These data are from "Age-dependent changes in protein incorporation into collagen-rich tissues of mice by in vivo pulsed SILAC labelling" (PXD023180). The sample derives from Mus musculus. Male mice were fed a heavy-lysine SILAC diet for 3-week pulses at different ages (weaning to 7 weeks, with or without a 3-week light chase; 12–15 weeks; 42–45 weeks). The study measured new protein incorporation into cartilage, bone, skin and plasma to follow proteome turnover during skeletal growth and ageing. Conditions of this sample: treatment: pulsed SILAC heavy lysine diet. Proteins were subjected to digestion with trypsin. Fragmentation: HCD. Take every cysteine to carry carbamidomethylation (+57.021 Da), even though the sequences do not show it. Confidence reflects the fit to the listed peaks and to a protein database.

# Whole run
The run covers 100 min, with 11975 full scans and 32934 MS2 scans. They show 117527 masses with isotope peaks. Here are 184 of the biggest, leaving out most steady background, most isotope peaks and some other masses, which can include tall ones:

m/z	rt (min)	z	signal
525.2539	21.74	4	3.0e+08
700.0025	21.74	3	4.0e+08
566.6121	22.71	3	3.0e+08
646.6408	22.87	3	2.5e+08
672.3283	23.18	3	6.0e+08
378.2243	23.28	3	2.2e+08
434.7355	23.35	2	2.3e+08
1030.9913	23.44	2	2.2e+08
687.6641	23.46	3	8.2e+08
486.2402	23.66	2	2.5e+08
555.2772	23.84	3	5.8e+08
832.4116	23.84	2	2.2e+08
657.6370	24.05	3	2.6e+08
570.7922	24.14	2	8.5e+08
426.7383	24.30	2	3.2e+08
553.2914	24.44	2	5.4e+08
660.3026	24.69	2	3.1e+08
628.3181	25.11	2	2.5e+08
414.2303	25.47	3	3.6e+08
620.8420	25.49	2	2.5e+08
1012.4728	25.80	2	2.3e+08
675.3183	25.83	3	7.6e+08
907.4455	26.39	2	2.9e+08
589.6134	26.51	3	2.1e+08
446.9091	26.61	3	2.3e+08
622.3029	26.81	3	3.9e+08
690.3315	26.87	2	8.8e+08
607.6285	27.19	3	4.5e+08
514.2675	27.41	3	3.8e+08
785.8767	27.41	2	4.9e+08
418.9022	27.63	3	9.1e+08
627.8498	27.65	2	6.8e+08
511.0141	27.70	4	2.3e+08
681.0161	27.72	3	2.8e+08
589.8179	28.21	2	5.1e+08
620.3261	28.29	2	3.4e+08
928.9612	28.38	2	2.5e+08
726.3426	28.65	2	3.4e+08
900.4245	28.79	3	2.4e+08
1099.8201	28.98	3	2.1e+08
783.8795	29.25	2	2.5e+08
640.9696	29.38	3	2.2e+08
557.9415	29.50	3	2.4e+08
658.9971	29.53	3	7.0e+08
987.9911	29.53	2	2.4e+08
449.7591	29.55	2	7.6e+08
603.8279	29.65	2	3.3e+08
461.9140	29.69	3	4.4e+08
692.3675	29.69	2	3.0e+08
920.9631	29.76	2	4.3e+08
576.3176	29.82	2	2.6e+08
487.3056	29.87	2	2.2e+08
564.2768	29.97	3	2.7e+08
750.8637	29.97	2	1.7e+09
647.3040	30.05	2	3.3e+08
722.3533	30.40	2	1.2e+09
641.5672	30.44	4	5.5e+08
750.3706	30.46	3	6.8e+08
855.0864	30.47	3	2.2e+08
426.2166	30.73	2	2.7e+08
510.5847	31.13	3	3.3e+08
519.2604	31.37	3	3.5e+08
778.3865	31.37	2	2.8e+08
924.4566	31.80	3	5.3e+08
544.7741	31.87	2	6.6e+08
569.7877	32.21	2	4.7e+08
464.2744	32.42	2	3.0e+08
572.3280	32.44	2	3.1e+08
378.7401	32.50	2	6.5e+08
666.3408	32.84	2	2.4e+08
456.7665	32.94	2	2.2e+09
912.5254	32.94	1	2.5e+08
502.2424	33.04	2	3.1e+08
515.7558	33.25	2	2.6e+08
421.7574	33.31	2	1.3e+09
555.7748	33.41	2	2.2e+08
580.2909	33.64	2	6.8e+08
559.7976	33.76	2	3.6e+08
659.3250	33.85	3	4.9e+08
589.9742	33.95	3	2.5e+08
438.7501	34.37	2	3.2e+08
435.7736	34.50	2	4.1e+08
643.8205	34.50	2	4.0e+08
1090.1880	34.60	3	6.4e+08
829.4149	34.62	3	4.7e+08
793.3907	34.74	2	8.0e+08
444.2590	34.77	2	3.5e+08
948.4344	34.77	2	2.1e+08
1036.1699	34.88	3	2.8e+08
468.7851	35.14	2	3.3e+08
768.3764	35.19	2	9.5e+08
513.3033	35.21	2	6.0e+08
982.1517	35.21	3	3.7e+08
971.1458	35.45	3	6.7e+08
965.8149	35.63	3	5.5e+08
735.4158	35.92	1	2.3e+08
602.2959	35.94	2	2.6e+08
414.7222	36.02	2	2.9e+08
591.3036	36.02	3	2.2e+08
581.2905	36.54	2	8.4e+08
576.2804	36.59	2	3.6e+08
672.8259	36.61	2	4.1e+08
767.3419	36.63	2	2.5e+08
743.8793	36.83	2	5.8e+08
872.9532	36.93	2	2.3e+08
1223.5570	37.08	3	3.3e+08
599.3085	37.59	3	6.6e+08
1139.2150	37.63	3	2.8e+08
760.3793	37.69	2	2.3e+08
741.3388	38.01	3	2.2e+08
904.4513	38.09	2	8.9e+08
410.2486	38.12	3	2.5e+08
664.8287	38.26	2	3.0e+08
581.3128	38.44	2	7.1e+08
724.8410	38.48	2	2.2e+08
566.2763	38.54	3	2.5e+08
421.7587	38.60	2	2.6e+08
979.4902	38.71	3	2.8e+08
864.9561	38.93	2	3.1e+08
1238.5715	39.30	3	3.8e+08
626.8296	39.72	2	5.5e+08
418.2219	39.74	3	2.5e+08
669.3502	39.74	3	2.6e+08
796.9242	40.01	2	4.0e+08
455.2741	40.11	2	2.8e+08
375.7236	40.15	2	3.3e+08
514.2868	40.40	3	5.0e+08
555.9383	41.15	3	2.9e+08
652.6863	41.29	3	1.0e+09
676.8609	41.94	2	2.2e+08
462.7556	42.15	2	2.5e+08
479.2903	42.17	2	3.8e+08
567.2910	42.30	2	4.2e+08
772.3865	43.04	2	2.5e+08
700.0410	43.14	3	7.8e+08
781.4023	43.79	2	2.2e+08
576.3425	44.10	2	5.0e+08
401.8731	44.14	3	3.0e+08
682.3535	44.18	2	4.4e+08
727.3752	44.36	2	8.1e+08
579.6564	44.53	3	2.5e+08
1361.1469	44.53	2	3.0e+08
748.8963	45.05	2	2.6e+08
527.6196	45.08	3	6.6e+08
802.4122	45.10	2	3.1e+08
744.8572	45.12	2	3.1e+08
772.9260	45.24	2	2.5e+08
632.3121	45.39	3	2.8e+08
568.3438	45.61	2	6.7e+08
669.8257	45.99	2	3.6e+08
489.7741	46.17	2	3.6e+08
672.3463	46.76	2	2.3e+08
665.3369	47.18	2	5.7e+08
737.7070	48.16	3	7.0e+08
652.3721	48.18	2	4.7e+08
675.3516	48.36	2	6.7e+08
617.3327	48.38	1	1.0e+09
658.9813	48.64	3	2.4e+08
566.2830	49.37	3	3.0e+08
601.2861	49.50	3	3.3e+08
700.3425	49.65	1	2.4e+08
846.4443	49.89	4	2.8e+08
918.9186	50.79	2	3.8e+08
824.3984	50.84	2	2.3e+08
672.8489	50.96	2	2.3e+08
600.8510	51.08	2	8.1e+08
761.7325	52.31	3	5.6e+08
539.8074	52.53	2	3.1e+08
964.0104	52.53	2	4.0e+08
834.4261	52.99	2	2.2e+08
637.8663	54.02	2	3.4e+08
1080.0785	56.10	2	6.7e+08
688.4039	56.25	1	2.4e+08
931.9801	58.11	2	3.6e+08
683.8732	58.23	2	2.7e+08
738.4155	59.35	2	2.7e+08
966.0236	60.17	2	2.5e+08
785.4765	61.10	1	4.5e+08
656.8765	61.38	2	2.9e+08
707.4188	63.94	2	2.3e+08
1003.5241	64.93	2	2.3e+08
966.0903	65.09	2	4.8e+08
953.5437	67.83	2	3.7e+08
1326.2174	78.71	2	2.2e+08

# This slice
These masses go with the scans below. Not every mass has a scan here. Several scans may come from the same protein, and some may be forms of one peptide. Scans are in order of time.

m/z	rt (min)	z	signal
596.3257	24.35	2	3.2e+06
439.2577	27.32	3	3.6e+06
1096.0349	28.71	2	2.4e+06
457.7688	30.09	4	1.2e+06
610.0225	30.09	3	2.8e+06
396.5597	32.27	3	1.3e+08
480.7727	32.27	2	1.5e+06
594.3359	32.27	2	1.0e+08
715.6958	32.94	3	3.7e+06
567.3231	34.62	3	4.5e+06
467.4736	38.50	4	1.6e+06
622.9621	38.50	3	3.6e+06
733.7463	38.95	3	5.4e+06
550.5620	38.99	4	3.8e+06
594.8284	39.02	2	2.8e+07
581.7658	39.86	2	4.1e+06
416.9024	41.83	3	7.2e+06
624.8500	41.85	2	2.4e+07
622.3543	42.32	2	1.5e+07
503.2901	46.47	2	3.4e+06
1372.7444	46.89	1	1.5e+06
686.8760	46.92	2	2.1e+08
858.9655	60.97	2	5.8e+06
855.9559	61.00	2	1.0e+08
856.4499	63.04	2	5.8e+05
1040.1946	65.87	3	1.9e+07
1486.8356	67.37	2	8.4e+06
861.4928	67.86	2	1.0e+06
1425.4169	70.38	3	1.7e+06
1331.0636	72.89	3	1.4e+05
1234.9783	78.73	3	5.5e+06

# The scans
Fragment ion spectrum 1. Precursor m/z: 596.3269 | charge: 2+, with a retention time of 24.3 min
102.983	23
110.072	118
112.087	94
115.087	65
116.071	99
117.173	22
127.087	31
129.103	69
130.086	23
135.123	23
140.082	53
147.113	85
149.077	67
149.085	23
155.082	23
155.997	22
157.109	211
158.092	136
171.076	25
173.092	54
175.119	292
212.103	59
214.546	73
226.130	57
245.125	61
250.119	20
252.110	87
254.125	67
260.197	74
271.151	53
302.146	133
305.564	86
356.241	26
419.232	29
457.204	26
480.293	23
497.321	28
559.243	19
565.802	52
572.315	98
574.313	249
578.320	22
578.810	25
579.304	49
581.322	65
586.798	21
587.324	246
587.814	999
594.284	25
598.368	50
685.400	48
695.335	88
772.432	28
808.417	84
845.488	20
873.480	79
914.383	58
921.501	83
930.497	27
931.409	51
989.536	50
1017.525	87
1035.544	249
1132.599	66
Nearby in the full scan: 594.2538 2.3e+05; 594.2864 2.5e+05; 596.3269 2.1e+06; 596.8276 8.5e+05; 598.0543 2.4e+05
Proposed sequence: RNILTSSTGSR
Confidence in the match: 99%
Assignments:
  112.087 immonium R-NH3
  157.109 y1-H2O
  158.092 y1-NH3
  175.119 y1
  245.125 y2-NH3
  271.151 b2
  302.146 y3-NH3
  356.241 a3
  480.293 b4-NH3
  497.321 b4
  587.324 precursor-H2O++
  587.814 precursor-NH3++
  594.284 y6
  598.368 b5
  685.400 b6
  695.335 y7
  772.432 b7
  808.417 y8
  845.488 a8
  873.480 b8
  921.501 y9
  930.497 b9
  989.536 a10
  1017.525 b10
  1035.544 y10

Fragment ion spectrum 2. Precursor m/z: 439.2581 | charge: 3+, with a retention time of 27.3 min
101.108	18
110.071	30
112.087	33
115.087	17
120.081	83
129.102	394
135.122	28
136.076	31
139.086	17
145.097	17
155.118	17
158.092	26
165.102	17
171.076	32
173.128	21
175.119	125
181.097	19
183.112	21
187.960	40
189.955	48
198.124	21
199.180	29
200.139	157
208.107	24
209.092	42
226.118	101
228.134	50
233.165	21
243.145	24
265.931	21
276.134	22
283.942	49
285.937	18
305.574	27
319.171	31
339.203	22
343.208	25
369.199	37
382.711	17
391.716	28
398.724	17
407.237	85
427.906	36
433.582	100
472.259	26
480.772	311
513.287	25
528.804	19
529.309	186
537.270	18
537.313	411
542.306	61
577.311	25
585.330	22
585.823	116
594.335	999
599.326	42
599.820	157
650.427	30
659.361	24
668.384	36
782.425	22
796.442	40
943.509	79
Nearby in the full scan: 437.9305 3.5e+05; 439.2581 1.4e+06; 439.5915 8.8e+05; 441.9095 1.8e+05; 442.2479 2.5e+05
Proposed sequence: KNIFQRPLGSR
Confidence in the match: 99%
Assignments:
  101.108 a1
  112.087 immonium R-NH3
  120.081 immonium F
  158.092 y1-NH3
  175.119 y1
  200.139 int NI-CO
  226.118 b2-NH3
  228.134 int NI
  243.145 b2
  276.134 int FQ
  319.171 y3
  339.203 b3-NH3
  343.208 y6++
  398.724 y7-NH3++
  407.237 y7++
  433.582 precursor-NH3+++
  472.259 y8-NH3++
  480.772 y8++
  528.804 y9-NH3++
  529.309 y5
  537.313 y9++
  585.330 y10-H2O++
  585.823 y10-NH3++
  594.335 y10++
  668.384 y6-NH3
  796.442 y7-NH3
  943.509 y8-NH3

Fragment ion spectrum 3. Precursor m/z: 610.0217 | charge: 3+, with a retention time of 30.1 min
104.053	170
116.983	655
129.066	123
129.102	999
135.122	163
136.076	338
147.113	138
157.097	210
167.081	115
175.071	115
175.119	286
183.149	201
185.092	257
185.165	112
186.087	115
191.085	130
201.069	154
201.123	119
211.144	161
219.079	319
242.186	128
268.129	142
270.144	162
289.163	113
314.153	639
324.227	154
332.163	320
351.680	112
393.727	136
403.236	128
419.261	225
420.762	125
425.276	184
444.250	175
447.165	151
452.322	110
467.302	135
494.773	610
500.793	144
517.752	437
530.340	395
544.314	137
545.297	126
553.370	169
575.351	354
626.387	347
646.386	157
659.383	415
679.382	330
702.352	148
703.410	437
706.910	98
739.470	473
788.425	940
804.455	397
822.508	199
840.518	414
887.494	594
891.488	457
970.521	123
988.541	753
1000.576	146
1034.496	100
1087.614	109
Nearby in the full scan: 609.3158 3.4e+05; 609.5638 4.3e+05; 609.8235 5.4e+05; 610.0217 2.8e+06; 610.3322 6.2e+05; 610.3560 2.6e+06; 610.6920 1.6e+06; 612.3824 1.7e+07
Proposed sequence: SSLKPILTPSTGAGVGSKK
Confidence in the match: 99%
Assignments:
  129.102 y1-H2O
  147.113 y1
  175.071 b2
  186.087 int GAG
  270.144 b3-H2O
  324.227 int PIL
  393.727 y9-H2O++
  419.261 y4
  420.762 b8++
  425.276 int PILT
  452.322 int LKPI
  494.773 y11++
  545.297 y12++
  575.351 y6
  626.387 b6
  646.386 y7
  703.410 y8
  706.910 y15++
  739.470 b7
  804.455 y9
  822.508 b8-H2O
  840.518 b8
  891.488 y10
  988.541 y11

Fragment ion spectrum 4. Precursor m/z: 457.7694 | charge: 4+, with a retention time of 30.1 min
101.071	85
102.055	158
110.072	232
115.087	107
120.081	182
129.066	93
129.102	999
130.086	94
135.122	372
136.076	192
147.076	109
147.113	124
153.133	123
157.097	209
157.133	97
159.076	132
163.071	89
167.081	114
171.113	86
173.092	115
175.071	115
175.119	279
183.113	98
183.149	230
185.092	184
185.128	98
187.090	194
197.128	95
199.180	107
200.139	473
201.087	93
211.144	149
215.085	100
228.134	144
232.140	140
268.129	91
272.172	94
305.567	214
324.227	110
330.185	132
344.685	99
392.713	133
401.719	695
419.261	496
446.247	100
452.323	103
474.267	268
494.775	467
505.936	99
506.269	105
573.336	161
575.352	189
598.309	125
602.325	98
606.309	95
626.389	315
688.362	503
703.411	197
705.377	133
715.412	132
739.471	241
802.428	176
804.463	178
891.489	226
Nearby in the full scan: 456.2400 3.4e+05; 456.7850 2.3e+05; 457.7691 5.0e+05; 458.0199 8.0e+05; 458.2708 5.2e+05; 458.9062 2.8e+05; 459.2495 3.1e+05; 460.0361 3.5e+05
Same neutral mass as scan 3, in a different charge state and at about the same time. Shared peaks include scan 3's b7, y1, y4, y6, y8, y9, y10 and y11++.
Proposed sequence: SSLKPILTPSTGAGVGSKK
Confidence in the match: 99%
Assignments:
  129.102 y1-H2O
  130.086 y1-NH3
  147.076 a2
  147.113 y1
  175.071 b2
  228.134 int AGV
  324.227 int PIL
  330.185 y11+++
  419.261 y4
  446.247 y10++
  452.323 int LKPI
  494.775 y11++
  575.352 y6
  626.389 b6
  703.411 y8
  739.471 b7
  804.463 y9
  891.489 y10

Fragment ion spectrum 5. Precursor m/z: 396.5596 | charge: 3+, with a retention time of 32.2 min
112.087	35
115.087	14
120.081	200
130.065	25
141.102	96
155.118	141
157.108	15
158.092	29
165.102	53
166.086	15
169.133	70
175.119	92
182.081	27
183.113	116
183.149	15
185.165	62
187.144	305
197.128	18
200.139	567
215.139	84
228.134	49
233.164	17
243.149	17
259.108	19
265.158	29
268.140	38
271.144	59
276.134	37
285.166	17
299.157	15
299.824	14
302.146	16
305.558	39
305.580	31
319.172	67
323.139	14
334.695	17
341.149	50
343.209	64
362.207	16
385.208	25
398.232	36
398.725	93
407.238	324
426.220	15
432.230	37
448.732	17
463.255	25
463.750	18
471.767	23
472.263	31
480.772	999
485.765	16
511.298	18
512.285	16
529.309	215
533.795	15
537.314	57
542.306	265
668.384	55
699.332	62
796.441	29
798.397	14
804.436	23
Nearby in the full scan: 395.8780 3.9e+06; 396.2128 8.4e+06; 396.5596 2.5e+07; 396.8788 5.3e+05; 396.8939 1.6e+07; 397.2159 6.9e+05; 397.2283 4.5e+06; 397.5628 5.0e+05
Against scan 2, this peptide measures about 128.10 Da lighter. Shared peaks include that scan's y1, y3, y5, y6++, y7++, y8++ and y9++.
Proposed sequence: NIFQRPLGSR
Confidence in the match: 99%
Assignments:
  112.087 immonium R-NH3
  120.081 immonium F
  157.108 y1-H2O
  158.092 y1-NH3
  175.119 y1
  200.139 a2
  228.134 b2
  265.158 y5++
  276.134 int FQ
  285.166 int QR
  302.146 y3-NH3
  319.172 y3
  334.695 y6-NH3++
  343.209 y6++
  398.232 y7-H2O++
  398.725 y7-NH3++
  407.238 y7++
  471.767 y8-H2O++
  472.263 y8-NH3++
  480.772 y8++
  511.298 y5-H2O
  512.285 y5-NH3
  529.309 y5
  537.314 y9++
  668.384 y6-NH3
  796.441 y7-NH3

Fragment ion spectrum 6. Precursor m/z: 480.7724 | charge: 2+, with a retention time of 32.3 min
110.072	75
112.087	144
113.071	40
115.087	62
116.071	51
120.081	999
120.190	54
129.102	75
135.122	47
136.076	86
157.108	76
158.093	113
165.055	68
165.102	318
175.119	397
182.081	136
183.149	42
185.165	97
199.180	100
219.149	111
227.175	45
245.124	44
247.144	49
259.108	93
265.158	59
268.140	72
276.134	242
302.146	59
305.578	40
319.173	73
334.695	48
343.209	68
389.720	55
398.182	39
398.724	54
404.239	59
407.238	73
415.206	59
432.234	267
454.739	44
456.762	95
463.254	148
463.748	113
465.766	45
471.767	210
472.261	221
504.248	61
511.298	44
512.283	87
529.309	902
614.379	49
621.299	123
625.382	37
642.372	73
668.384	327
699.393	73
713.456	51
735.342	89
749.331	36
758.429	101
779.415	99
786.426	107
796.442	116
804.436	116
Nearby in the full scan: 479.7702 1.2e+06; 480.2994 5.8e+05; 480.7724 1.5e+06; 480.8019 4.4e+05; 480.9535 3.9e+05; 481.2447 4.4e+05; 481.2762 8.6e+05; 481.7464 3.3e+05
Relative to scan 5, this peptide measures about 227.13 Da lighter. The two peak together, so the shorter may have broken off the longer in the ion source. Recurring here: scan 5's y1, y3, y5, y5++, y6++ and y7++.
Proposed sequence: FQRPLGSR
Confidence in the match: 99%
Assignments:
  112.087 immonium R-NH3
  120.081 immonium F
  157.108 y1-H2O
  158.093 y1-NH3
  175.119 y1
  245.124 y2-NH3
  259.108 b2-NH3
  265.158 y5++
  276.134 b2
  302.146 y3-NH3
  319.173 y3
  334.695 y6-NH3++
  343.209 y6++
  398.724 y7-NH3++
  404.239 a3
  407.238 y7++
  415.206 b3-NH3
  432.234 b3
  471.767 precursor-H2O++
  472.261 precursor-NH3++
  511.298 y5-H2O
  512.283 y5-NH3
  529.309 y5
  614.379 a5
  642.372 b5
  668.384 y6-NH3
  699.393 b6
  758.429 a7
  786.426 b7
  796.442 y7-NH3

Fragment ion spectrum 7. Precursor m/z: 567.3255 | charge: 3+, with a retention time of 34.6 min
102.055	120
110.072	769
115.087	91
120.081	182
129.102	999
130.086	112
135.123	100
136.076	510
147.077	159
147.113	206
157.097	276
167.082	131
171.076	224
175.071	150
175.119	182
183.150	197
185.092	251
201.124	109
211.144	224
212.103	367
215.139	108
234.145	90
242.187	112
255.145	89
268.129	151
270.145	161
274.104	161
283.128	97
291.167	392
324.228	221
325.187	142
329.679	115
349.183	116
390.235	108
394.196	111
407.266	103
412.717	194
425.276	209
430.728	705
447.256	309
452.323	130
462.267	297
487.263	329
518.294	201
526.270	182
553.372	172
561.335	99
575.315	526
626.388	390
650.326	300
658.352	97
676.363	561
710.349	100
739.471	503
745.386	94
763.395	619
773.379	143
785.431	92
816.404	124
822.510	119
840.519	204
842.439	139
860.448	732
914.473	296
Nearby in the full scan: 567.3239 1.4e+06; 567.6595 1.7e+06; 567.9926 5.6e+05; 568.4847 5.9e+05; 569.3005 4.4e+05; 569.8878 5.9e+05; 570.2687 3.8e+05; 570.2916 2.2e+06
Relative to scan 3, the neutral mass is about 128.09 Da lighter. Shared peaks include scan 3's b2, b6, b7, b8 and y1. Moved by the same mass: scan 3's y4 to 291.167 (y3 here), y6 to 447.256 (y5 here), y7 to 518.294 (y6 here), y8 to 575.315 (y7 here), y9 to 676.363 (y8 here).
Proposed sequence: SSLKPILTPSTGAGVGSK
Confidence in the match: 99%
Assignments:
  129.102 y1-H2O
  130.086 y1-NH3
  147.077 a2
  147.113 y1
  157.097 int GV
  167.082 int PS-H2O
  175.071 b2
  183.150 int PI-CO
  185.092 int PS
  201.124 int SL
  211.144 int PI
  215.139 int LT
  234.145 y2
  242.187 int LK
  270.145 b3-H2O
  291.167 y3
  324.228 int PIL
  329.679 y8-H2O++
  390.235 y4
  425.276 int PILT
  430.728 y10++
  447.256 y5
  452.323 int LKPI
  518.294 y6
  575.315 y7
  626.388 b6
  658.352 y8-H2O
  676.363 y8
  739.471 b7
  745.386 y9-H2O
  763.395 y9
  822.510 b8-H2O
  840.519 b8
  842.439 y10-H2O
  860.448 y10

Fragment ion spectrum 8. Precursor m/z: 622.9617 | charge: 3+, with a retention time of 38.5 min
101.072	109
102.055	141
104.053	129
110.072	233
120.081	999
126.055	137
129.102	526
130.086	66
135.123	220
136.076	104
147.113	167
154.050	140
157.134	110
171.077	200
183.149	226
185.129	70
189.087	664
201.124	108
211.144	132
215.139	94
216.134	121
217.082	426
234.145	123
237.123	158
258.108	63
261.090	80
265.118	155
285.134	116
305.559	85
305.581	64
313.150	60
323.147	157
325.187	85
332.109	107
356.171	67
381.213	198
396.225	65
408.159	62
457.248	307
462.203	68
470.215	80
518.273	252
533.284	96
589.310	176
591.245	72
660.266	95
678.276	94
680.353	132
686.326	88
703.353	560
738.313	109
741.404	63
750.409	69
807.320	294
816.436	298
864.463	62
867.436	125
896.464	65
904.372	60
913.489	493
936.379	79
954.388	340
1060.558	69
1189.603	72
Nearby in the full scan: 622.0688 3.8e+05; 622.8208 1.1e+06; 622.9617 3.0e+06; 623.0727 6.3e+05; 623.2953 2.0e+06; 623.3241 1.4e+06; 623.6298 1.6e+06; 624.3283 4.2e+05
Proposed sequence: SEDSKMEFPLNAHFSK
Confidence in the match: 99%
Assignments:
  102.055 immonium E
  104.053 immonium M
  110.072 immonium H
  120.081 immonium F
  129.102 y1-H2O
  130.086 y1-NH3
  147.113 y1
  183.149 int PL-CO
  189.087 a2
  211.144 int PL
  216.134 y2-H2O
  217.082 b2
  234.145 y2
  261.090 int ME
  265.118 b5-H2O++
  285.134 int HF
  323.147 int NAH
  325.187 int PLN
  332.109 b3
  356.171 int AHF
  381.213 y3
  396.225 int PLNA
  408.159 int MEF
  457.248 y8++
  462.203 int DSKM
  470.215 int NAHF
  518.273 y4
  533.284 int PLNAH
  589.310 y5
  660.266 b6-H2O
  678.276 b6
  680.353 int PLNAHF
  686.326 y6-NH3
  703.353 y6
  807.320 b7
  816.436 y7
  896.464 y8-NH3
  913.489 y8
  936.379 b8-H2O
  954.388 b8
  1060.558 y9
  1189.603 y10

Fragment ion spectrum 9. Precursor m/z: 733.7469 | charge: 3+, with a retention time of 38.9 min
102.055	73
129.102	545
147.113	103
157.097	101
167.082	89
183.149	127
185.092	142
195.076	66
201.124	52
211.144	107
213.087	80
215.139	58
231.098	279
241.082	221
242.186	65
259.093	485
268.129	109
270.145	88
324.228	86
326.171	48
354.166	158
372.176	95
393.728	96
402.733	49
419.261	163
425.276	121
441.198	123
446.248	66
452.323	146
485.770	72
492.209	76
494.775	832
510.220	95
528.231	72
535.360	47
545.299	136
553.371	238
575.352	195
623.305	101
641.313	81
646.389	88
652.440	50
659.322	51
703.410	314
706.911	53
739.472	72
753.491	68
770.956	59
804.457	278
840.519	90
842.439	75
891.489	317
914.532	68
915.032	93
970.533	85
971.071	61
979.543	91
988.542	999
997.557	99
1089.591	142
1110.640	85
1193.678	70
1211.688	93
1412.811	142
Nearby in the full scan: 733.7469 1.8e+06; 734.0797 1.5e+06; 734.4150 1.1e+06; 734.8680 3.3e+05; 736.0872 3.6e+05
Against scan 4, the neutral mass is about 371.17 Da heavier. The peaks in common include scan 4's y1, y4, y6, y8, y9, y10, y10++ and y11++. Moved by the same mass: scan 4's b6 to 997.557 (b9 here), b7 to 1110.640 (b10 here).
Proposed sequence: EELSSLKPILTPSTGAGVGSKK
Confidence in the match: 99%
Assignments:
  102.055 a1
  129.102 y1-H2O
  147.113 y1
  157.097 int GV
  167.082 int PS-H2O
  183.149 int PI-CO
  185.092 int PS
  201.124 int LS
  211.144 int PI
  215.139 int LT
  231.098 a2
  241.082 b2-H2O
  242.186 int LK
  259.093 b2
  324.228 int PIL
  354.166 b3-H2O
  372.176 b3
  393.728 y9-H2O++
  402.733 y9++
  419.261 y4
  425.276 int PILT
  441.198 b4-H2O
  446.248 y10++
  452.323 int LKPI
  485.770 y11-H2O++
  494.775 y11++
  528.231 b5-H2O
  545.299 y12++
  575.352 y6
  641.313 b6-H2O
  646.389 y7
  659.322 b6
  703.410 y8
  706.911 y15++
  770.956 y16++
  804.457 y9
  891.489 y10
  914.532 y19++
  915.032 y19++ M+1
  970.533 y11-H2O
  971.071 y20++
  979.543 b9-H2O
  988.542 y11
  997.557 b9
  1089.591 y12
  1110.640 b10
  1193.678 b11-H2O
  1211.688 b11
  1412.811 y15

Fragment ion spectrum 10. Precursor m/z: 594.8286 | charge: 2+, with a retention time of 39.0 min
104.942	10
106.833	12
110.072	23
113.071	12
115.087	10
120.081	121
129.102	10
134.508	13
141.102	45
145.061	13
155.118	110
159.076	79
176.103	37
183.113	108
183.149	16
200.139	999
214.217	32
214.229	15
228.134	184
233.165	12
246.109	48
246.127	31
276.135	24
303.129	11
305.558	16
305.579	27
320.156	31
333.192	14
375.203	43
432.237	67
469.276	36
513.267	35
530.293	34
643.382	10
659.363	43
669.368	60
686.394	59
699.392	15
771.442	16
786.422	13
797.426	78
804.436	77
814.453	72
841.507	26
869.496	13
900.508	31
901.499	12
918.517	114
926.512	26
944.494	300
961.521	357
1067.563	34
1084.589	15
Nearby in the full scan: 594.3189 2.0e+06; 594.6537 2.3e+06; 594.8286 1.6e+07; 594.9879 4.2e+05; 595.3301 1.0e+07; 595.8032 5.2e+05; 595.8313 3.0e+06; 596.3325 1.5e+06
Against scan 5, this peptide measures about 0.99 Da heavier. The peaks in common include that scan's b2. Moved by the same mass: scan 5's y1 to 176.103, y3 to 320.156, y5 to 530.293.
Proposed sequence: NIFQRPLGSR(+0.98)
Confidence in the match: 90%
Assignments:
  120.081 immonium F
  145.061 int GS
  159.076 y1-NH3
  176.103 y1
  200.139 a2
  228.134 b2
  246.109 y2-NH3
  276.135 int FQ
  303.129 y3-NH3
  320.156 y3
  375.203 b3
  432.237 int FQR
  513.267 y5-NH3
  530.293 y5
  659.363 b5
  669.368 y6-NH3
  686.394 y6
  797.426 y7-NH3
  814.453 y7
  841.507 a7
  869.496 b7
  926.512 b8
  944.494 y8-NH3
  961.521 y8

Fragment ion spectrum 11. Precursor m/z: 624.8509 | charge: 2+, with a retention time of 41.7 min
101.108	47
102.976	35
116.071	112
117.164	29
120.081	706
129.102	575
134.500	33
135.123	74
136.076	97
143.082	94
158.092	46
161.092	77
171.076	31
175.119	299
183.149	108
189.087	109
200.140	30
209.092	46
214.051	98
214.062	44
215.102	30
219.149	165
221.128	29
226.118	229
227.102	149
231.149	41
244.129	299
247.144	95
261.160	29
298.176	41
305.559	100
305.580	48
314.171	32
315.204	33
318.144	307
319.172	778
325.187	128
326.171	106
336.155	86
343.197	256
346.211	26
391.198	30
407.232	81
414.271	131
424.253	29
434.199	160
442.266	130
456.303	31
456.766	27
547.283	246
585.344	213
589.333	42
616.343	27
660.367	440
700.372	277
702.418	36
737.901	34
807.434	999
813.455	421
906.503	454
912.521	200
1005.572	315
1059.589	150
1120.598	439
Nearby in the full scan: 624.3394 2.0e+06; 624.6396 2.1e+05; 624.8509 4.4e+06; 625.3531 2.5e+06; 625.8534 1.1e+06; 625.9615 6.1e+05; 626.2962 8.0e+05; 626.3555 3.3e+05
Proposed sequence: KDVVFLIDGSR
Confidence in the match: 99%
Assignments:
  101.108 a1
  120.081 immonium F
  158.092 y1-NH3
  175.119 y1
  215.102 int DV
  219.149 int VF-CO
  226.118 b2-H2O
  227.102 b2-NH3
  244.129 b2
  247.144 int VF
  261.160 int FL
  314.171 int DVV
  315.204 a3
  319.172 y3
  325.187 b3-H2O
  326.171 b3-NH3
  343.197 b3
  346.211 int VVF
  414.271 a4
  424.253 b4-H2O
  434.199 y4
  442.266 b4
  456.766 b8-H2O++
  547.283 y5
  589.333 b5
  616.343 precursor-NH3++
  660.367 y6
  702.418 b6
  807.434 y7
  906.503 y8
  912.521 b8-H2O
  1005.572 y9
  1120.598 y10

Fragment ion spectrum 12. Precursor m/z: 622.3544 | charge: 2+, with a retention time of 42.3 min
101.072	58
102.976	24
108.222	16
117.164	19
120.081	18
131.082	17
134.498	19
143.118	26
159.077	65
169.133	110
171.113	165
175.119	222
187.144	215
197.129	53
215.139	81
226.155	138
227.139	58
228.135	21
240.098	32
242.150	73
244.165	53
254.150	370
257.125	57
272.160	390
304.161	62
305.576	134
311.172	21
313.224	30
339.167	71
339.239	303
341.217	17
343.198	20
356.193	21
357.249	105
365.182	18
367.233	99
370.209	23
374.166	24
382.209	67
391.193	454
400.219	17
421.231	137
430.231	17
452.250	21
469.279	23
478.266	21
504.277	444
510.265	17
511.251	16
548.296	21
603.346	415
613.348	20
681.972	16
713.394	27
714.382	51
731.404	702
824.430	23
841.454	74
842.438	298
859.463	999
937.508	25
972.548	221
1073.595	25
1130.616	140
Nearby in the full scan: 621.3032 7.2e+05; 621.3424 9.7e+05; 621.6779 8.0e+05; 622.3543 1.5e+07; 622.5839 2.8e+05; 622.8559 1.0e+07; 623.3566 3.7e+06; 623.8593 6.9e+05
Proposed sequence: LGTIQQVISER
Confidence in the match: 99%
Assignments:
  101.072 immonium Q
  131.082 int GT-CO
  143.118 a2
  159.077 int GT
  171.113 b2
  175.119 y1
  187.144 int TI-CO
  197.129 int TI-H2O
  215.139 int TI
  228.135 int QV
  242.150 int IQ
  244.165 a3
  254.150 b3-H2O
  257.125 int QQ
  272.160 b3
  304.161 y2
  341.217 int QVI
  343.198 int TIQ
  356.193 int QQV
  367.233 b4-H2O
  370.209 int IQQ
  374.166 y3-NH3
  391.193 y3
  400.219 int GTIQ
  421.231 y7-H2O++
  430.231 y7++
  469.279 int IQQV
  478.266 y8-NH3++
  504.277 y4
  603.346 y5
  613.348 precursor-H2O++
  713.394 y6-H2O
  714.382 y6-NH3
  731.404 y6
  841.454 y7-H2O
  842.438 y7-NH3
  859.463 y7
  972.548 y8
  1073.595 y9
  1130.616 y10

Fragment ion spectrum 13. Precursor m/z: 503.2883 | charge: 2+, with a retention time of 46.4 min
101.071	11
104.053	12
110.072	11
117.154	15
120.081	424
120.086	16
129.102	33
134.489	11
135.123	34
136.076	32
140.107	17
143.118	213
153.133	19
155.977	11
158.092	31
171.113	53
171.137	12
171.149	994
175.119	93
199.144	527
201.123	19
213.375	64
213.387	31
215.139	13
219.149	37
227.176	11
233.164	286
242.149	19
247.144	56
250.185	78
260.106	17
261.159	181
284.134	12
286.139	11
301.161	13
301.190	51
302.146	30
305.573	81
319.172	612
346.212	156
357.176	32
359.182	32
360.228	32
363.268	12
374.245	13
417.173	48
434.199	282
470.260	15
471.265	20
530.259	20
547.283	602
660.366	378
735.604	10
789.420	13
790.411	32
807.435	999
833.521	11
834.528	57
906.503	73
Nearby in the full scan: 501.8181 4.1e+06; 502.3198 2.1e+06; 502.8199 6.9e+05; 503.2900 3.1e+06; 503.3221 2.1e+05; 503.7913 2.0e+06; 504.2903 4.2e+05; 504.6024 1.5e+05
Against scan 11, this peptide measures about 243.13 Da lighter. Recurring here: scan 11's y1, y3, y4, y5, y6, y7 and y8. Moved by the same mass: scan 11's b4 to 199.144 (b2 here), b5 to 346.212 (b3 here).
Proposed sequence: VVFLIDGSR
Confidence in the match: 99%
Assignments:
  120.081 immonium F
  158.092 y1-NH3
  171.149 a2
  175.119 y1
  199.144 b2
  219.149 int VF-CO
  227.176 int LI
  233.164 int FL-CO
  247.144 int VF
  261.159 int FL
  286.139 int IDG
  301.161 y3-H2O
  302.146 y3-NH3
  319.172 y3
  346.212 b3
  360.228 int VFL
  374.245 int FLI
  417.173 y4-NH3
  434.199 y4
  530.259 y5-NH3
  547.283 y5
  660.366 y6
  789.420 y7-H2O
  790.411 y7-NH3
  807.435 y7
  906.503 y8

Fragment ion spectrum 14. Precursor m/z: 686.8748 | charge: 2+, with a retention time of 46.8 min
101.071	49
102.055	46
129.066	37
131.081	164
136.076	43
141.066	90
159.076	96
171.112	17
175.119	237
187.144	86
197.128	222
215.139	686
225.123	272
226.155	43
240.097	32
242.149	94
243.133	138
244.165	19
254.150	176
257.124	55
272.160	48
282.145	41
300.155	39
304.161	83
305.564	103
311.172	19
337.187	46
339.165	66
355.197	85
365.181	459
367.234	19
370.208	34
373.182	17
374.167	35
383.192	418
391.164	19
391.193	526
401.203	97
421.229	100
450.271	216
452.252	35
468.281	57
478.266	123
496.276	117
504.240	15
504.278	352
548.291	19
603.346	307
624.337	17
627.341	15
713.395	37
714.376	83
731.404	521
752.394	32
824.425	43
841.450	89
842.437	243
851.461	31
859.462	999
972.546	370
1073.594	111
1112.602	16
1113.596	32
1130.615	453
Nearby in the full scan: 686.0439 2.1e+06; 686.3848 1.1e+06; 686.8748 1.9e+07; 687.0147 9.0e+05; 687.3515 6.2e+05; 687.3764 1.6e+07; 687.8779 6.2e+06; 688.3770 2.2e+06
Compared with scan 12, this peptide measures about 129.04 Da heavier. Recurring here: scan 12's y3, y4, y5, y6, y7, y8, y9 and y10. Shifted by that mass: that scan's b2 to 300.155 (b3 here), b3 to 401.203 (b4 here).
Proposed sequence: ELGTIQQVISER
Confidence in the match: 99%
Assignments:
  101.071 immonium Q
  102.055 a1
  131.081 int GT-CO
  141.066 int GT-H2O
  159.076 int GT
  171.112 int LG
  175.119 y1
  215.139 a2
  225.123 b2-H2O
  242.149 int IQ
  243.133 b2
  257.124 int QQ
  272.160 a3
  282.145 b3-H2O
  300.155 b3
  304.161 y2
  370.208 int IQQ
  373.182 y3-H2O
  374.167 y3-NH3
  383.192 b4-H2O
  391.193 y3
  401.203 b4
  421.229 y7-H2O++
  478.266 y8-NH3++
  496.276 b5-H2O
  504.278 y4
  603.346 y5
  624.337 b6-H2O
  713.395 y6-H2O
  714.376 y6-NH3
  731.404 y6
  752.394 b7-H2O
  841.450 y7-H2O
  842.437 y7-NH3
  851.461 b8-H2O
  859.462 y7
  972.546 y8
  1073.594 y9
  1112.602 y10-H2O
  1113.596 y10-NH3
  1130.615 y10

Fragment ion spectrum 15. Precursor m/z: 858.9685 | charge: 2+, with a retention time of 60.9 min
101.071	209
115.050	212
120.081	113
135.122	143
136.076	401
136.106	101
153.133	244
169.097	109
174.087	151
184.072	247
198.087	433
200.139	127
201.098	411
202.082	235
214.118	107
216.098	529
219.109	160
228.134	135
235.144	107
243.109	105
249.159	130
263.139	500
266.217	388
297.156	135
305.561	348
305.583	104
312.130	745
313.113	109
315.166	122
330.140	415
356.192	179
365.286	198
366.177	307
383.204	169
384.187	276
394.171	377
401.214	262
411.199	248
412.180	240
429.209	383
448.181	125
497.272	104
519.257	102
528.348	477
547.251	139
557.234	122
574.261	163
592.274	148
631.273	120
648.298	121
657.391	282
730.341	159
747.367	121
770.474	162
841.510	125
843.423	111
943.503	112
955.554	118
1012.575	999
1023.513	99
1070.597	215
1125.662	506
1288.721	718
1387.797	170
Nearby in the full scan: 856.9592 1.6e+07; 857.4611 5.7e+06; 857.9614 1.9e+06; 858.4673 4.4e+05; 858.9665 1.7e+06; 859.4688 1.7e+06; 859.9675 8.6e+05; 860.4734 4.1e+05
Proposed sequence: GGSQVYIGNALEYVLK(+6.02)
Confidence in the match: 99%
Assignments:
  101.071 immonium Q
  115.050 b2
  135.122 y1-H2O
  136.076 immonium Y
  136.106 y1-NH3
  153.133 y1
  174.087 a3
  184.072 b3-H2O
  198.087 int SQ-H2O
  200.139 int QV-CO
  202.082 b3
  216.098 int SQ
  228.134 int QV
  235.144 int VY-CO
  243.109 int GNA
  263.139 int VY
  266.217 y2
  297.156 int SQV-H2O
  312.130 b4-H2O
  313.113 b4-NH3
  315.166 int SQV
  330.140 b4
  356.192 int IGNA
  365.286 y3
  401.214 a5
  411.199 b5-H2O
  412.180 b5-NH3
  429.209 b5
  528.348 y4
  574.261 b6-H2O
  592.274 b6
  657.391 y5
  770.474 y6
  841.510 y7
  955.554 y8
  1012.575 y9
  1125.662 y10
  1288.721 y11
  1387.797 y12

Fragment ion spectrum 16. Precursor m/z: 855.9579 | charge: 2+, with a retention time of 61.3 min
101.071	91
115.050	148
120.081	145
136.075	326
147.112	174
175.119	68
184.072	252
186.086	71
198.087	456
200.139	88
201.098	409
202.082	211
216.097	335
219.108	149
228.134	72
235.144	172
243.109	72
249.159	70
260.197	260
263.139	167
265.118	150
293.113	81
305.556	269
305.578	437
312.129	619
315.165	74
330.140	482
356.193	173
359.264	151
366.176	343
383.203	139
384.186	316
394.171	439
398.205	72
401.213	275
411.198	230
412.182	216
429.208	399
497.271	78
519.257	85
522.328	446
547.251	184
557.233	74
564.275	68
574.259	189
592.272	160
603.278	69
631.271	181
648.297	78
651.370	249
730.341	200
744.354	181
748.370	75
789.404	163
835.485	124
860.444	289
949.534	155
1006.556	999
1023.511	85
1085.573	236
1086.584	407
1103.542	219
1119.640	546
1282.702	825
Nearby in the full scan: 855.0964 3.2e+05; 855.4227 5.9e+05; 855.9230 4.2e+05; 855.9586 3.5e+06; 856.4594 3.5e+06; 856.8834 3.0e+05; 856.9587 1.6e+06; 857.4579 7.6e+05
Relative to scan 15, this peptide measures about 6.02 Da lighter. Recurring here: that scan's b2, b3, b4, b5 and b6. Moved by the same mass: that scan's y1 to 147.112, y2 to 260.197, y3 to 359.264, y4 to 522.328, y5 to 651.370.
Proposed sequence: GGSQVYIGNALEYVLK
Confidence in the match: 99%
Assignments:
  101.071 immonium Q
  115.050 b2
  136.075 immonium Y
  147.112 y1
  184.072 b3-H2O
  186.086 int NA
  198.087 int SQ-H2O
  200.139 int QV-CO
  202.082 b3
  216.097 int SQ
  228.134 int QV
  235.144 int VY-CO
  243.109 int GNA
  260.197 y2
  263.139 int VY
  265.118 int EY-CO
  293.113 int EY
  312.129 b4-H2O
  315.165 int SQV
  330.140 b4
  356.193 int IGNA
  359.264 y3
  401.213 a5
  411.198 b5-H2O
  412.182 b5-NH3
  429.208 b5
  522.328 y4
  564.275 a6
  574.259 b6-H2O
  592.272 b6
  651.370 y5
  835.485 y7
  949.534 y8
  1006.556 y9
  1119.640 y10
  1282.702 y11

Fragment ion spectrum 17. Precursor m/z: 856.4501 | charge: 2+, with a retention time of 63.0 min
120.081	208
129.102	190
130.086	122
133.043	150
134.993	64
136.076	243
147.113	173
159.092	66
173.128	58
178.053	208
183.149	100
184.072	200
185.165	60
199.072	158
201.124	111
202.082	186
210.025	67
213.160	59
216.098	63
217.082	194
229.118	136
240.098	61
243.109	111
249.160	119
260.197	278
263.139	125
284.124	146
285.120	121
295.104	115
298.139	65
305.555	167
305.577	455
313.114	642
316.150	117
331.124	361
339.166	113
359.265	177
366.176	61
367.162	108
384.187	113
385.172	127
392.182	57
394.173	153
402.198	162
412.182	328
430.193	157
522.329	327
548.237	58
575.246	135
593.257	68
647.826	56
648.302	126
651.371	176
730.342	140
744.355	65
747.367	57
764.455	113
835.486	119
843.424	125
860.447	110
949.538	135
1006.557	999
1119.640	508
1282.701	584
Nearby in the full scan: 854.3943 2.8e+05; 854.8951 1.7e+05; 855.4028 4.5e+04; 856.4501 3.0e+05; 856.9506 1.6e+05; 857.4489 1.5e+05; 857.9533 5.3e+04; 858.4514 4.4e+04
Relative to scan 16, the neutral mass is about 0.98 Da heavier. The peaks in common include that scan's y3, y4, y5, y7, y8, y9, y10 and y11. Moved by the same mass: that scan's b4 to 331.124, b5 to 430.193, b6 to 593.257.
Proposed sequence: GGSQ(+0.98)VYIGNALEYVLK
Confidence in the match: 99%
Assignments:
  129.102 y1-H2O
  130.086 y1-NH3
  136.076 immonium Y
  147.113 y1
  184.072 b3-H2O
  185.165 int VL-CO
  199.072 int SQ(+0.98)-H2O
  201.124 int Q(+0.98)V-CO
  202.082 b3
  213.160 int VL
  217.082 int SQ(+0.98)
  229.118 int Q(+0.98)V
  243.109 int GNA
  260.197 y2
  263.139 int VY
  298.139 int SQ(+0.98)V-H2O
  313.114 b4-H2O
  316.150 int SQ(+0.98)V
  331.124 b4
  359.265 y3
  392.182 int Q(+0.98)VY
  402.198 a5
  412.182 b5-H2O
  430.193 b5
  522.329 y4
  575.246 b6-H2O
  593.257 b6
  651.371 y5
  764.455 y6
  835.486 y7
  949.538 y8
  1006.557 y9
  1119.640 y10
  1282.701 y11

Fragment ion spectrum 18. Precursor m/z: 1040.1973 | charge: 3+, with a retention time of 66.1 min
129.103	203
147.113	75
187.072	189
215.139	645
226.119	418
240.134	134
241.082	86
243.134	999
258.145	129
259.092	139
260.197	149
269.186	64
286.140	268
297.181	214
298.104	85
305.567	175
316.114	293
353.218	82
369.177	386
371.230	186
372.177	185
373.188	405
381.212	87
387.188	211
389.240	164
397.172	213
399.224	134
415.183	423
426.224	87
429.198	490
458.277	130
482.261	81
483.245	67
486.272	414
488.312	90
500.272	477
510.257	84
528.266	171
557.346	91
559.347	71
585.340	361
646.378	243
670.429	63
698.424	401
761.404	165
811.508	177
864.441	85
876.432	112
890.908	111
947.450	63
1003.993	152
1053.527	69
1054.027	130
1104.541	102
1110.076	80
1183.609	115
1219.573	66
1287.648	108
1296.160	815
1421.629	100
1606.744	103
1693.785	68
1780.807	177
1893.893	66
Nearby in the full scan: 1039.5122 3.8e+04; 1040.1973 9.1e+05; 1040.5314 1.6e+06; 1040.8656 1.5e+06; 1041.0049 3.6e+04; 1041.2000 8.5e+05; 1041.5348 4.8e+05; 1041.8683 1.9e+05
Proposed sequence: IEEGVPQFLVLISSGKSDDEVDDSAVELK
Confidence in the match: 99%
Assignments:
  129.103 y1-H2O
  147.113 y1
  187.072 int EG
  215.139 a2
  226.119 int PQ
  240.134 int SAV-H2O
  241.082 int EE-H2O
  243.134 b2
  258.145 int SAV
  259.092 int EE
  260.197 y2
  286.140 int EGV
  298.104 int EEG-H2O
  316.114 int EEG
  371.230 y3-H2O
  372.177 b3
  373.188 int PQF
  387.188 int SAVE
  389.240 y3
  415.183 int EEGV
  429.198 b4
  486.272 int PQFL
  488.312 y4
  500.272 a5
  510.257 b5-H2O
  528.266 b5
  559.347 y5
  585.340 int PQFLV
  646.378 y6
  698.424 int PQFLVL
  761.404 y7
  876.432 y8
  890.908 y17++
  947.450 y18++
  1003.993 y19++
  1053.527 y20++
  1054.027 y20++ M+1
  1104.541 y10
  1110.076 y21++
  1183.609 y22++
  1219.573 y11
  1287.648 y24-NH3++
  1296.160 y24++
  1421.629 y13
  1606.744 y15
  1693.785 y16
  1780.807 y17
  1893.893 y18

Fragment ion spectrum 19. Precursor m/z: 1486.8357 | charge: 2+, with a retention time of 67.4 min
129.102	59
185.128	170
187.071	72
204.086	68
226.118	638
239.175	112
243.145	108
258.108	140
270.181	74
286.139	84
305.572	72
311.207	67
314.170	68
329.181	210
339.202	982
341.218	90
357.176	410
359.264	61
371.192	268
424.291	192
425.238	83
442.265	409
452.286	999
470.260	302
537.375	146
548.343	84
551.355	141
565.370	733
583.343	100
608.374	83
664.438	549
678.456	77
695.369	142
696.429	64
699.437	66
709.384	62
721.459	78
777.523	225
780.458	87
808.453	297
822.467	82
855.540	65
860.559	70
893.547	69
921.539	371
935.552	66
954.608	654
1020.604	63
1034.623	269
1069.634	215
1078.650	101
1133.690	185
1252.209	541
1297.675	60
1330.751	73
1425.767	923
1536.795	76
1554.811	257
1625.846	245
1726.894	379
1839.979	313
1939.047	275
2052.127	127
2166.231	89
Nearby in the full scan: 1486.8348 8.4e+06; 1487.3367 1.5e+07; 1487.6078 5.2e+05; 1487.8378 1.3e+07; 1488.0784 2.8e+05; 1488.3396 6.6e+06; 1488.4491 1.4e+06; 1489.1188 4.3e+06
Proposed sequence: IAEGVPQLLIVLTAEPSGDDVRGPSVVLK
Confidence in the match: 99%
Assignments:
  129.102 y1-H2O
  185.128 b2
  187.071 int EG
  226.118 int PQ
  258.108 int AEG
  286.139 int EGV
  314.170 b3
  339.202 int PQL
  357.176 int AEGV
  359.264 y3
  371.192 b4
  442.265 a5
  452.286 int PQLL
  470.260 b5
  565.370 int PQLLI
  664.438 int PQLLIV
  695.369 b7
  699.437 y7
  780.458 a8
  808.453 b8
  855.540 y8
  893.547 a9
  921.539 b9
  954.608 y9
  1034.623 b10
  1069.634 y10
  1133.690 b11
  1252.209 y24++
  1425.767 y14
  1536.795 y15-H2O
  1554.811 y15
  1625.846 y16
  1726.894 y17
  1839.979 y18
  1939.047 y19
  2052.127 y20

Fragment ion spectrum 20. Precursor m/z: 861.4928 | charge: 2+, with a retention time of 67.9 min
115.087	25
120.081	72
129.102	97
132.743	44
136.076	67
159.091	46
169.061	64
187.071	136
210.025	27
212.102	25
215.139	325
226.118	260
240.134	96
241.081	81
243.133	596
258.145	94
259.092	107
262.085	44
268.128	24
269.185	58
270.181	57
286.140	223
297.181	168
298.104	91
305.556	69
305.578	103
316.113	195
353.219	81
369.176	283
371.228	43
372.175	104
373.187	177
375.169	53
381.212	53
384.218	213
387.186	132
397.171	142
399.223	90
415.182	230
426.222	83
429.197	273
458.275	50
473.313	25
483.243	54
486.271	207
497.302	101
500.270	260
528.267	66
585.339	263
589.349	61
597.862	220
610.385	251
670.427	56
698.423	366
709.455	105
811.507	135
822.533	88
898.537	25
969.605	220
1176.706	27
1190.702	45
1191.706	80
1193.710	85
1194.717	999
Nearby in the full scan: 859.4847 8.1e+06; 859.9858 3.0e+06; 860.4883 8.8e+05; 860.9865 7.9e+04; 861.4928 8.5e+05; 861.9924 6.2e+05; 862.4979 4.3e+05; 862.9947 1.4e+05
Relative to scan 18, this peptide measures about 1396.60 Da lighter. The peaks in common include that scan's b2, b3, b4 and b5. Moved by the same mass, divided by the ion's charge: that scan's y17 to 384.218 (y4 here), y18 to 497.302 (y5 here), y24++ to 597.862 (y11++ here).
Proposed sequence: IEEGVPQFLVLISSGK(+6.02)
Confidence in the match: 99%
Assignments:
  120.081 immonium F
  169.061 int EG-H2O
  187.071 int EG
  215.139 a2
  226.118 int PQ
  241.081 int EE-H2O
  243.133 b2
  259.092 int EE
  268.128 int EGV-H2O
  286.140 int EGV
  298.104 int EEG-H2O
  316.113 int EEG
  372.175 b3
  373.187 int PQF
  384.218 y4
  415.182 int EEGV
  429.197 b4
  473.313 int FLVL
  486.271 int PQFL
  497.302 y5
  500.270 a5
  528.267 b5
  585.339 int PQFLV
  589.349 y11-NH3++
  597.862 y11++
  610.385 y6
  698.423 int PQFLVL
  709.455 y7
  822.533 y8
  969.605 y9
  1176.706 y11-H2O
  1194.717 y11

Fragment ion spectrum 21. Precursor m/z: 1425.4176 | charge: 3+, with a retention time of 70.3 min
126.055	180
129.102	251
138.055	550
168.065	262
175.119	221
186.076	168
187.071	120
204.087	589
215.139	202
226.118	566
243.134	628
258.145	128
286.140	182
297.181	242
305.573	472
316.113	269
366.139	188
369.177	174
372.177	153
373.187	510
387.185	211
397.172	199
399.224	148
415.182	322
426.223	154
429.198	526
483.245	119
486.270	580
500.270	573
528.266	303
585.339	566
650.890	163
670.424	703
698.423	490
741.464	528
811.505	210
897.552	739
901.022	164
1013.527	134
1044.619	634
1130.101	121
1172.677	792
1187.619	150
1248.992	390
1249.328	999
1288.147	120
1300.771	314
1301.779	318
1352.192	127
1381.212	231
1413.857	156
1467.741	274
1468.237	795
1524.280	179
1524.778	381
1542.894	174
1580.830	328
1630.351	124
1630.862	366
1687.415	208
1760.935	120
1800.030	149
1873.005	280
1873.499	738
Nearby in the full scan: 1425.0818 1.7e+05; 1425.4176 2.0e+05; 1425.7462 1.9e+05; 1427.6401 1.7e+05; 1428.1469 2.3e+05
Proposed sequence: IEEGVPQFLVLISSGKSDDEVDDSAVELKQFGVAPLTIAR selected as M+2
Confidence in the match: 99%
Assignments:
  175.119 y1
  215.139 a2
  243.134 b2
  258.145 int SAV
  286.140 int EGV
  316.113 int EEG
  372.177 b3
  373.187 int PQF
  387.185 int SAVE
  415.182 int EEGV
  429.198 b4
  486.270 int PQFL
  500.270 a5
  528.266 b5
  585.339 int PQFLV
  650.890 y12++
  670.424 y6
  698.423 y13-H2O++
  741.464 y7
  897.552 y9
  1013.527 b9
  1044.619 y10
  1172.677 y11
  1288.147 y24++
  1300.771 y12
  1301.779 y12 M+1
  1352.192 y25++
  1413.857 y13
  1467.741 y28++
  1468.237 y28++ M+1
  1524.280 y29++
  1524.778 y29++ M+1
  1542.894 y14
  1580.830 y30++
  1630.351 y31++
  1630.862 y31++ M+1
  1800.030 y17

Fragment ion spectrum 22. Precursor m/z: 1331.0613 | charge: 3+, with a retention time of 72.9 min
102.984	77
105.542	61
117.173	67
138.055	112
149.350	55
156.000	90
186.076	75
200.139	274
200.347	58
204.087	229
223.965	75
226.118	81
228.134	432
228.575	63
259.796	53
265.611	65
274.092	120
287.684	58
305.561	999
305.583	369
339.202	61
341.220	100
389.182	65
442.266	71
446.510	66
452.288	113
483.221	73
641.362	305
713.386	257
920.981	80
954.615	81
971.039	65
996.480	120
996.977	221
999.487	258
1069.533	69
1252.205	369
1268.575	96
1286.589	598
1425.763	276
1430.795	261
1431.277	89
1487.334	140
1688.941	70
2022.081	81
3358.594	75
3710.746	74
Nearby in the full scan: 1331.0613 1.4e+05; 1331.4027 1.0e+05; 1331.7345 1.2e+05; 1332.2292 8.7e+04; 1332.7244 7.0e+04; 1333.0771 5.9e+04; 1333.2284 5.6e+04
Proposed sequence: NILTSSTGSRIAEGVPQLLIVLTAEPSGDDVRGPSVVLK selected as M+2
Confidence in the match: 45%
Alternatives: NILTSSTGSRIAEGVPQ(+0.98)LLIVLTAEPSGDDVRGPSVVLK selected as M+1 (confidence 10%)
Either deamidation, or the instrument picked a heavier isotope.
Assignments (best match):
  200.139 a2
  228.134 b2
  339.202 int PQL
  341.220 b3
  442.266 b4
  452.288 int PQLL
  713.386 y14++
  954.615 y9
  1252.205 y24++
  1425.763 y14

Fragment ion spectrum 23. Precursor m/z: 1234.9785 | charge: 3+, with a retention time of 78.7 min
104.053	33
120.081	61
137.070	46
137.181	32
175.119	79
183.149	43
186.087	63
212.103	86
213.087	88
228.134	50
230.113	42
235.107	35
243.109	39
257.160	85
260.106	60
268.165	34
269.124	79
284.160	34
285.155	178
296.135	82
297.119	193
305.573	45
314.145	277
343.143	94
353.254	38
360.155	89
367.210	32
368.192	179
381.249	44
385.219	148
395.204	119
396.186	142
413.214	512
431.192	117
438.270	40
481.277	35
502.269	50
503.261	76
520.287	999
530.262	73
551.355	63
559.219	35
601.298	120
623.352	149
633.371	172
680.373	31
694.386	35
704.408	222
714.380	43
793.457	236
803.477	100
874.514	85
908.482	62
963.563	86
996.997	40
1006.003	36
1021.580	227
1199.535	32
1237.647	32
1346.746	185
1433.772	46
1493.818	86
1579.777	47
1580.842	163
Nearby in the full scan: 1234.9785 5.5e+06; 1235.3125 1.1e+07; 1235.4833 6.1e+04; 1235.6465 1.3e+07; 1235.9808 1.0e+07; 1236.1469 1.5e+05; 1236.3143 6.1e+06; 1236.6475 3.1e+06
Proposed sequence: QGGAVPIGIGIGNADISEMQTISFIPDFAVAIPTFR
Confidence in the match: 99%
Assignments:
  104.053 immonium M
  120.081 immonium F
  175.119 y1
  186.087 b2
  212.103 int QT-H2O
  213.087 int PD
  228.134 int GAV
  230.113 int QT
  235.107 int SF
  243.109 b3
  260.106 int MQ
  268.165 int AVP
  285.155 int IGN
  296.135 b4-H2O
  297.119 b4-NH3
  314.145 b4
  360.155 int PDF
  381.249 int AVPI
  385.219 a5
  395.204 b5-H2O
  396.186 b5-NH3
  413.214 b5
  431.192 int PDFA
  438.270 int PIGIG
  503.261 y4-NH3
  520.287 y4
  530.262 int PDFAV
  551.355 int PIGIGI
  601.298 int PDFAVA
  623.352 b7
  633.371 y5
  680.373 b8
  704.408 y6
  793.457 b9
  803.477 y7
  874.514 y8
  963.563 b11
  1021.580 y9
  1346.746 y12
  1433.772 b16
  1493.818 y13
  1580.842 y14

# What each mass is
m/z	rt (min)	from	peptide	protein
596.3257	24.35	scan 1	RNILTSSTGSR	Col6a3
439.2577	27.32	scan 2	KNIFQRPLGSR	Col6a3
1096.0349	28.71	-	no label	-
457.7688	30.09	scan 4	SSLKPILTPSTGAGVGSKK	Col6a3
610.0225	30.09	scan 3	SSLKPILTPSTGAGVGSKK	Col6a3
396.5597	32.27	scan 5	NIFQRPLGSR	Col6a3
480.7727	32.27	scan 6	FQRPLGSR	Col6a3
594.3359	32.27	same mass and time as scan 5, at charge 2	NIFQRPLGSR	Col6a3
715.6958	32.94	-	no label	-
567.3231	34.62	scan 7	SSLKPILTPSTGAGVGSK	Col6a3
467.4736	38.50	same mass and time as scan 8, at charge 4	SEDSKMEFPLNAHFSK	Col6a3
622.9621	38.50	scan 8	SEDSKMEFPLNAHFSK	Col6a3
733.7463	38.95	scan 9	EELSSLKPILTPSTGAGVGSKK	Col6a3
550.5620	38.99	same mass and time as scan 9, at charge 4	EELSSLKPILTPSTGAGVGSKK	Col6a3
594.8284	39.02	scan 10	NIFQRPLGSR(+0.98)	Col6a3
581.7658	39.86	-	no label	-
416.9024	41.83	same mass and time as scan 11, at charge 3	KDVVFLIDGSR	Col6a3
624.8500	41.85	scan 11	KDVVFLIDGSR	Col6a3
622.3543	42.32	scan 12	LGTIQQVISER	Col6a3
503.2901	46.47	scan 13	VVFLIDGSR	Col6a3
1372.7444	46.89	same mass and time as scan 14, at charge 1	ELGTIQQVISER	Col6a3
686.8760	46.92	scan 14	ELGTIQQVISER	Col6a3
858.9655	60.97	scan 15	GGSQVYIGNALEYVLK(+6.02)	Col6a3
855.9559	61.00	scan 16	GGSQVYIGNALEYVLK	Col6a3
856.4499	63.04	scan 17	GGSQ(+0.98)VYIGNALEYVLK	Col6a3
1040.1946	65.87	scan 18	IEEGVPQFLVLISSGKSDDEVDDSAVELK	Col6a3
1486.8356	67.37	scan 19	IAEGVPQLLIVLTAEPSGDDVRGPSVVLK	Col6a3
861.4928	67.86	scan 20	IEEGVPQFLVLISSGK(+6.02)	Col6a3
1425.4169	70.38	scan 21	IEEGVPQFLVLISSGKSDDEVDDSAVELKQFGVAPLTIAR selected as M+2	Col6a3
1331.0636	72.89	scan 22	NILTSSTGSRIAEGVPQLLIVLTAEPSGDDVRGPSVVLK selected as M+2 (only a guess)	Col6a3, if the peptide is right
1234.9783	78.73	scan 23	QGGAVPIGIGIGNADISEMQTISFIPDFAVAIPTFR	Col6a3

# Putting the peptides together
- Scans 1, 2, 3, 4, 5, 6, 7, 8, 9, 10, 11, 12, 13, 14, 15, 16, 17, 18, 19, 20, 21 and 23: 18 peptides of Collagen alpha-3(VI) chain (Col6a3, E9PWQ3). These scans cover residues 1114-1201, 1208-1239, 1274-1289 and 1303-1368 of its 3284 residues. Scan 22 may belong here too.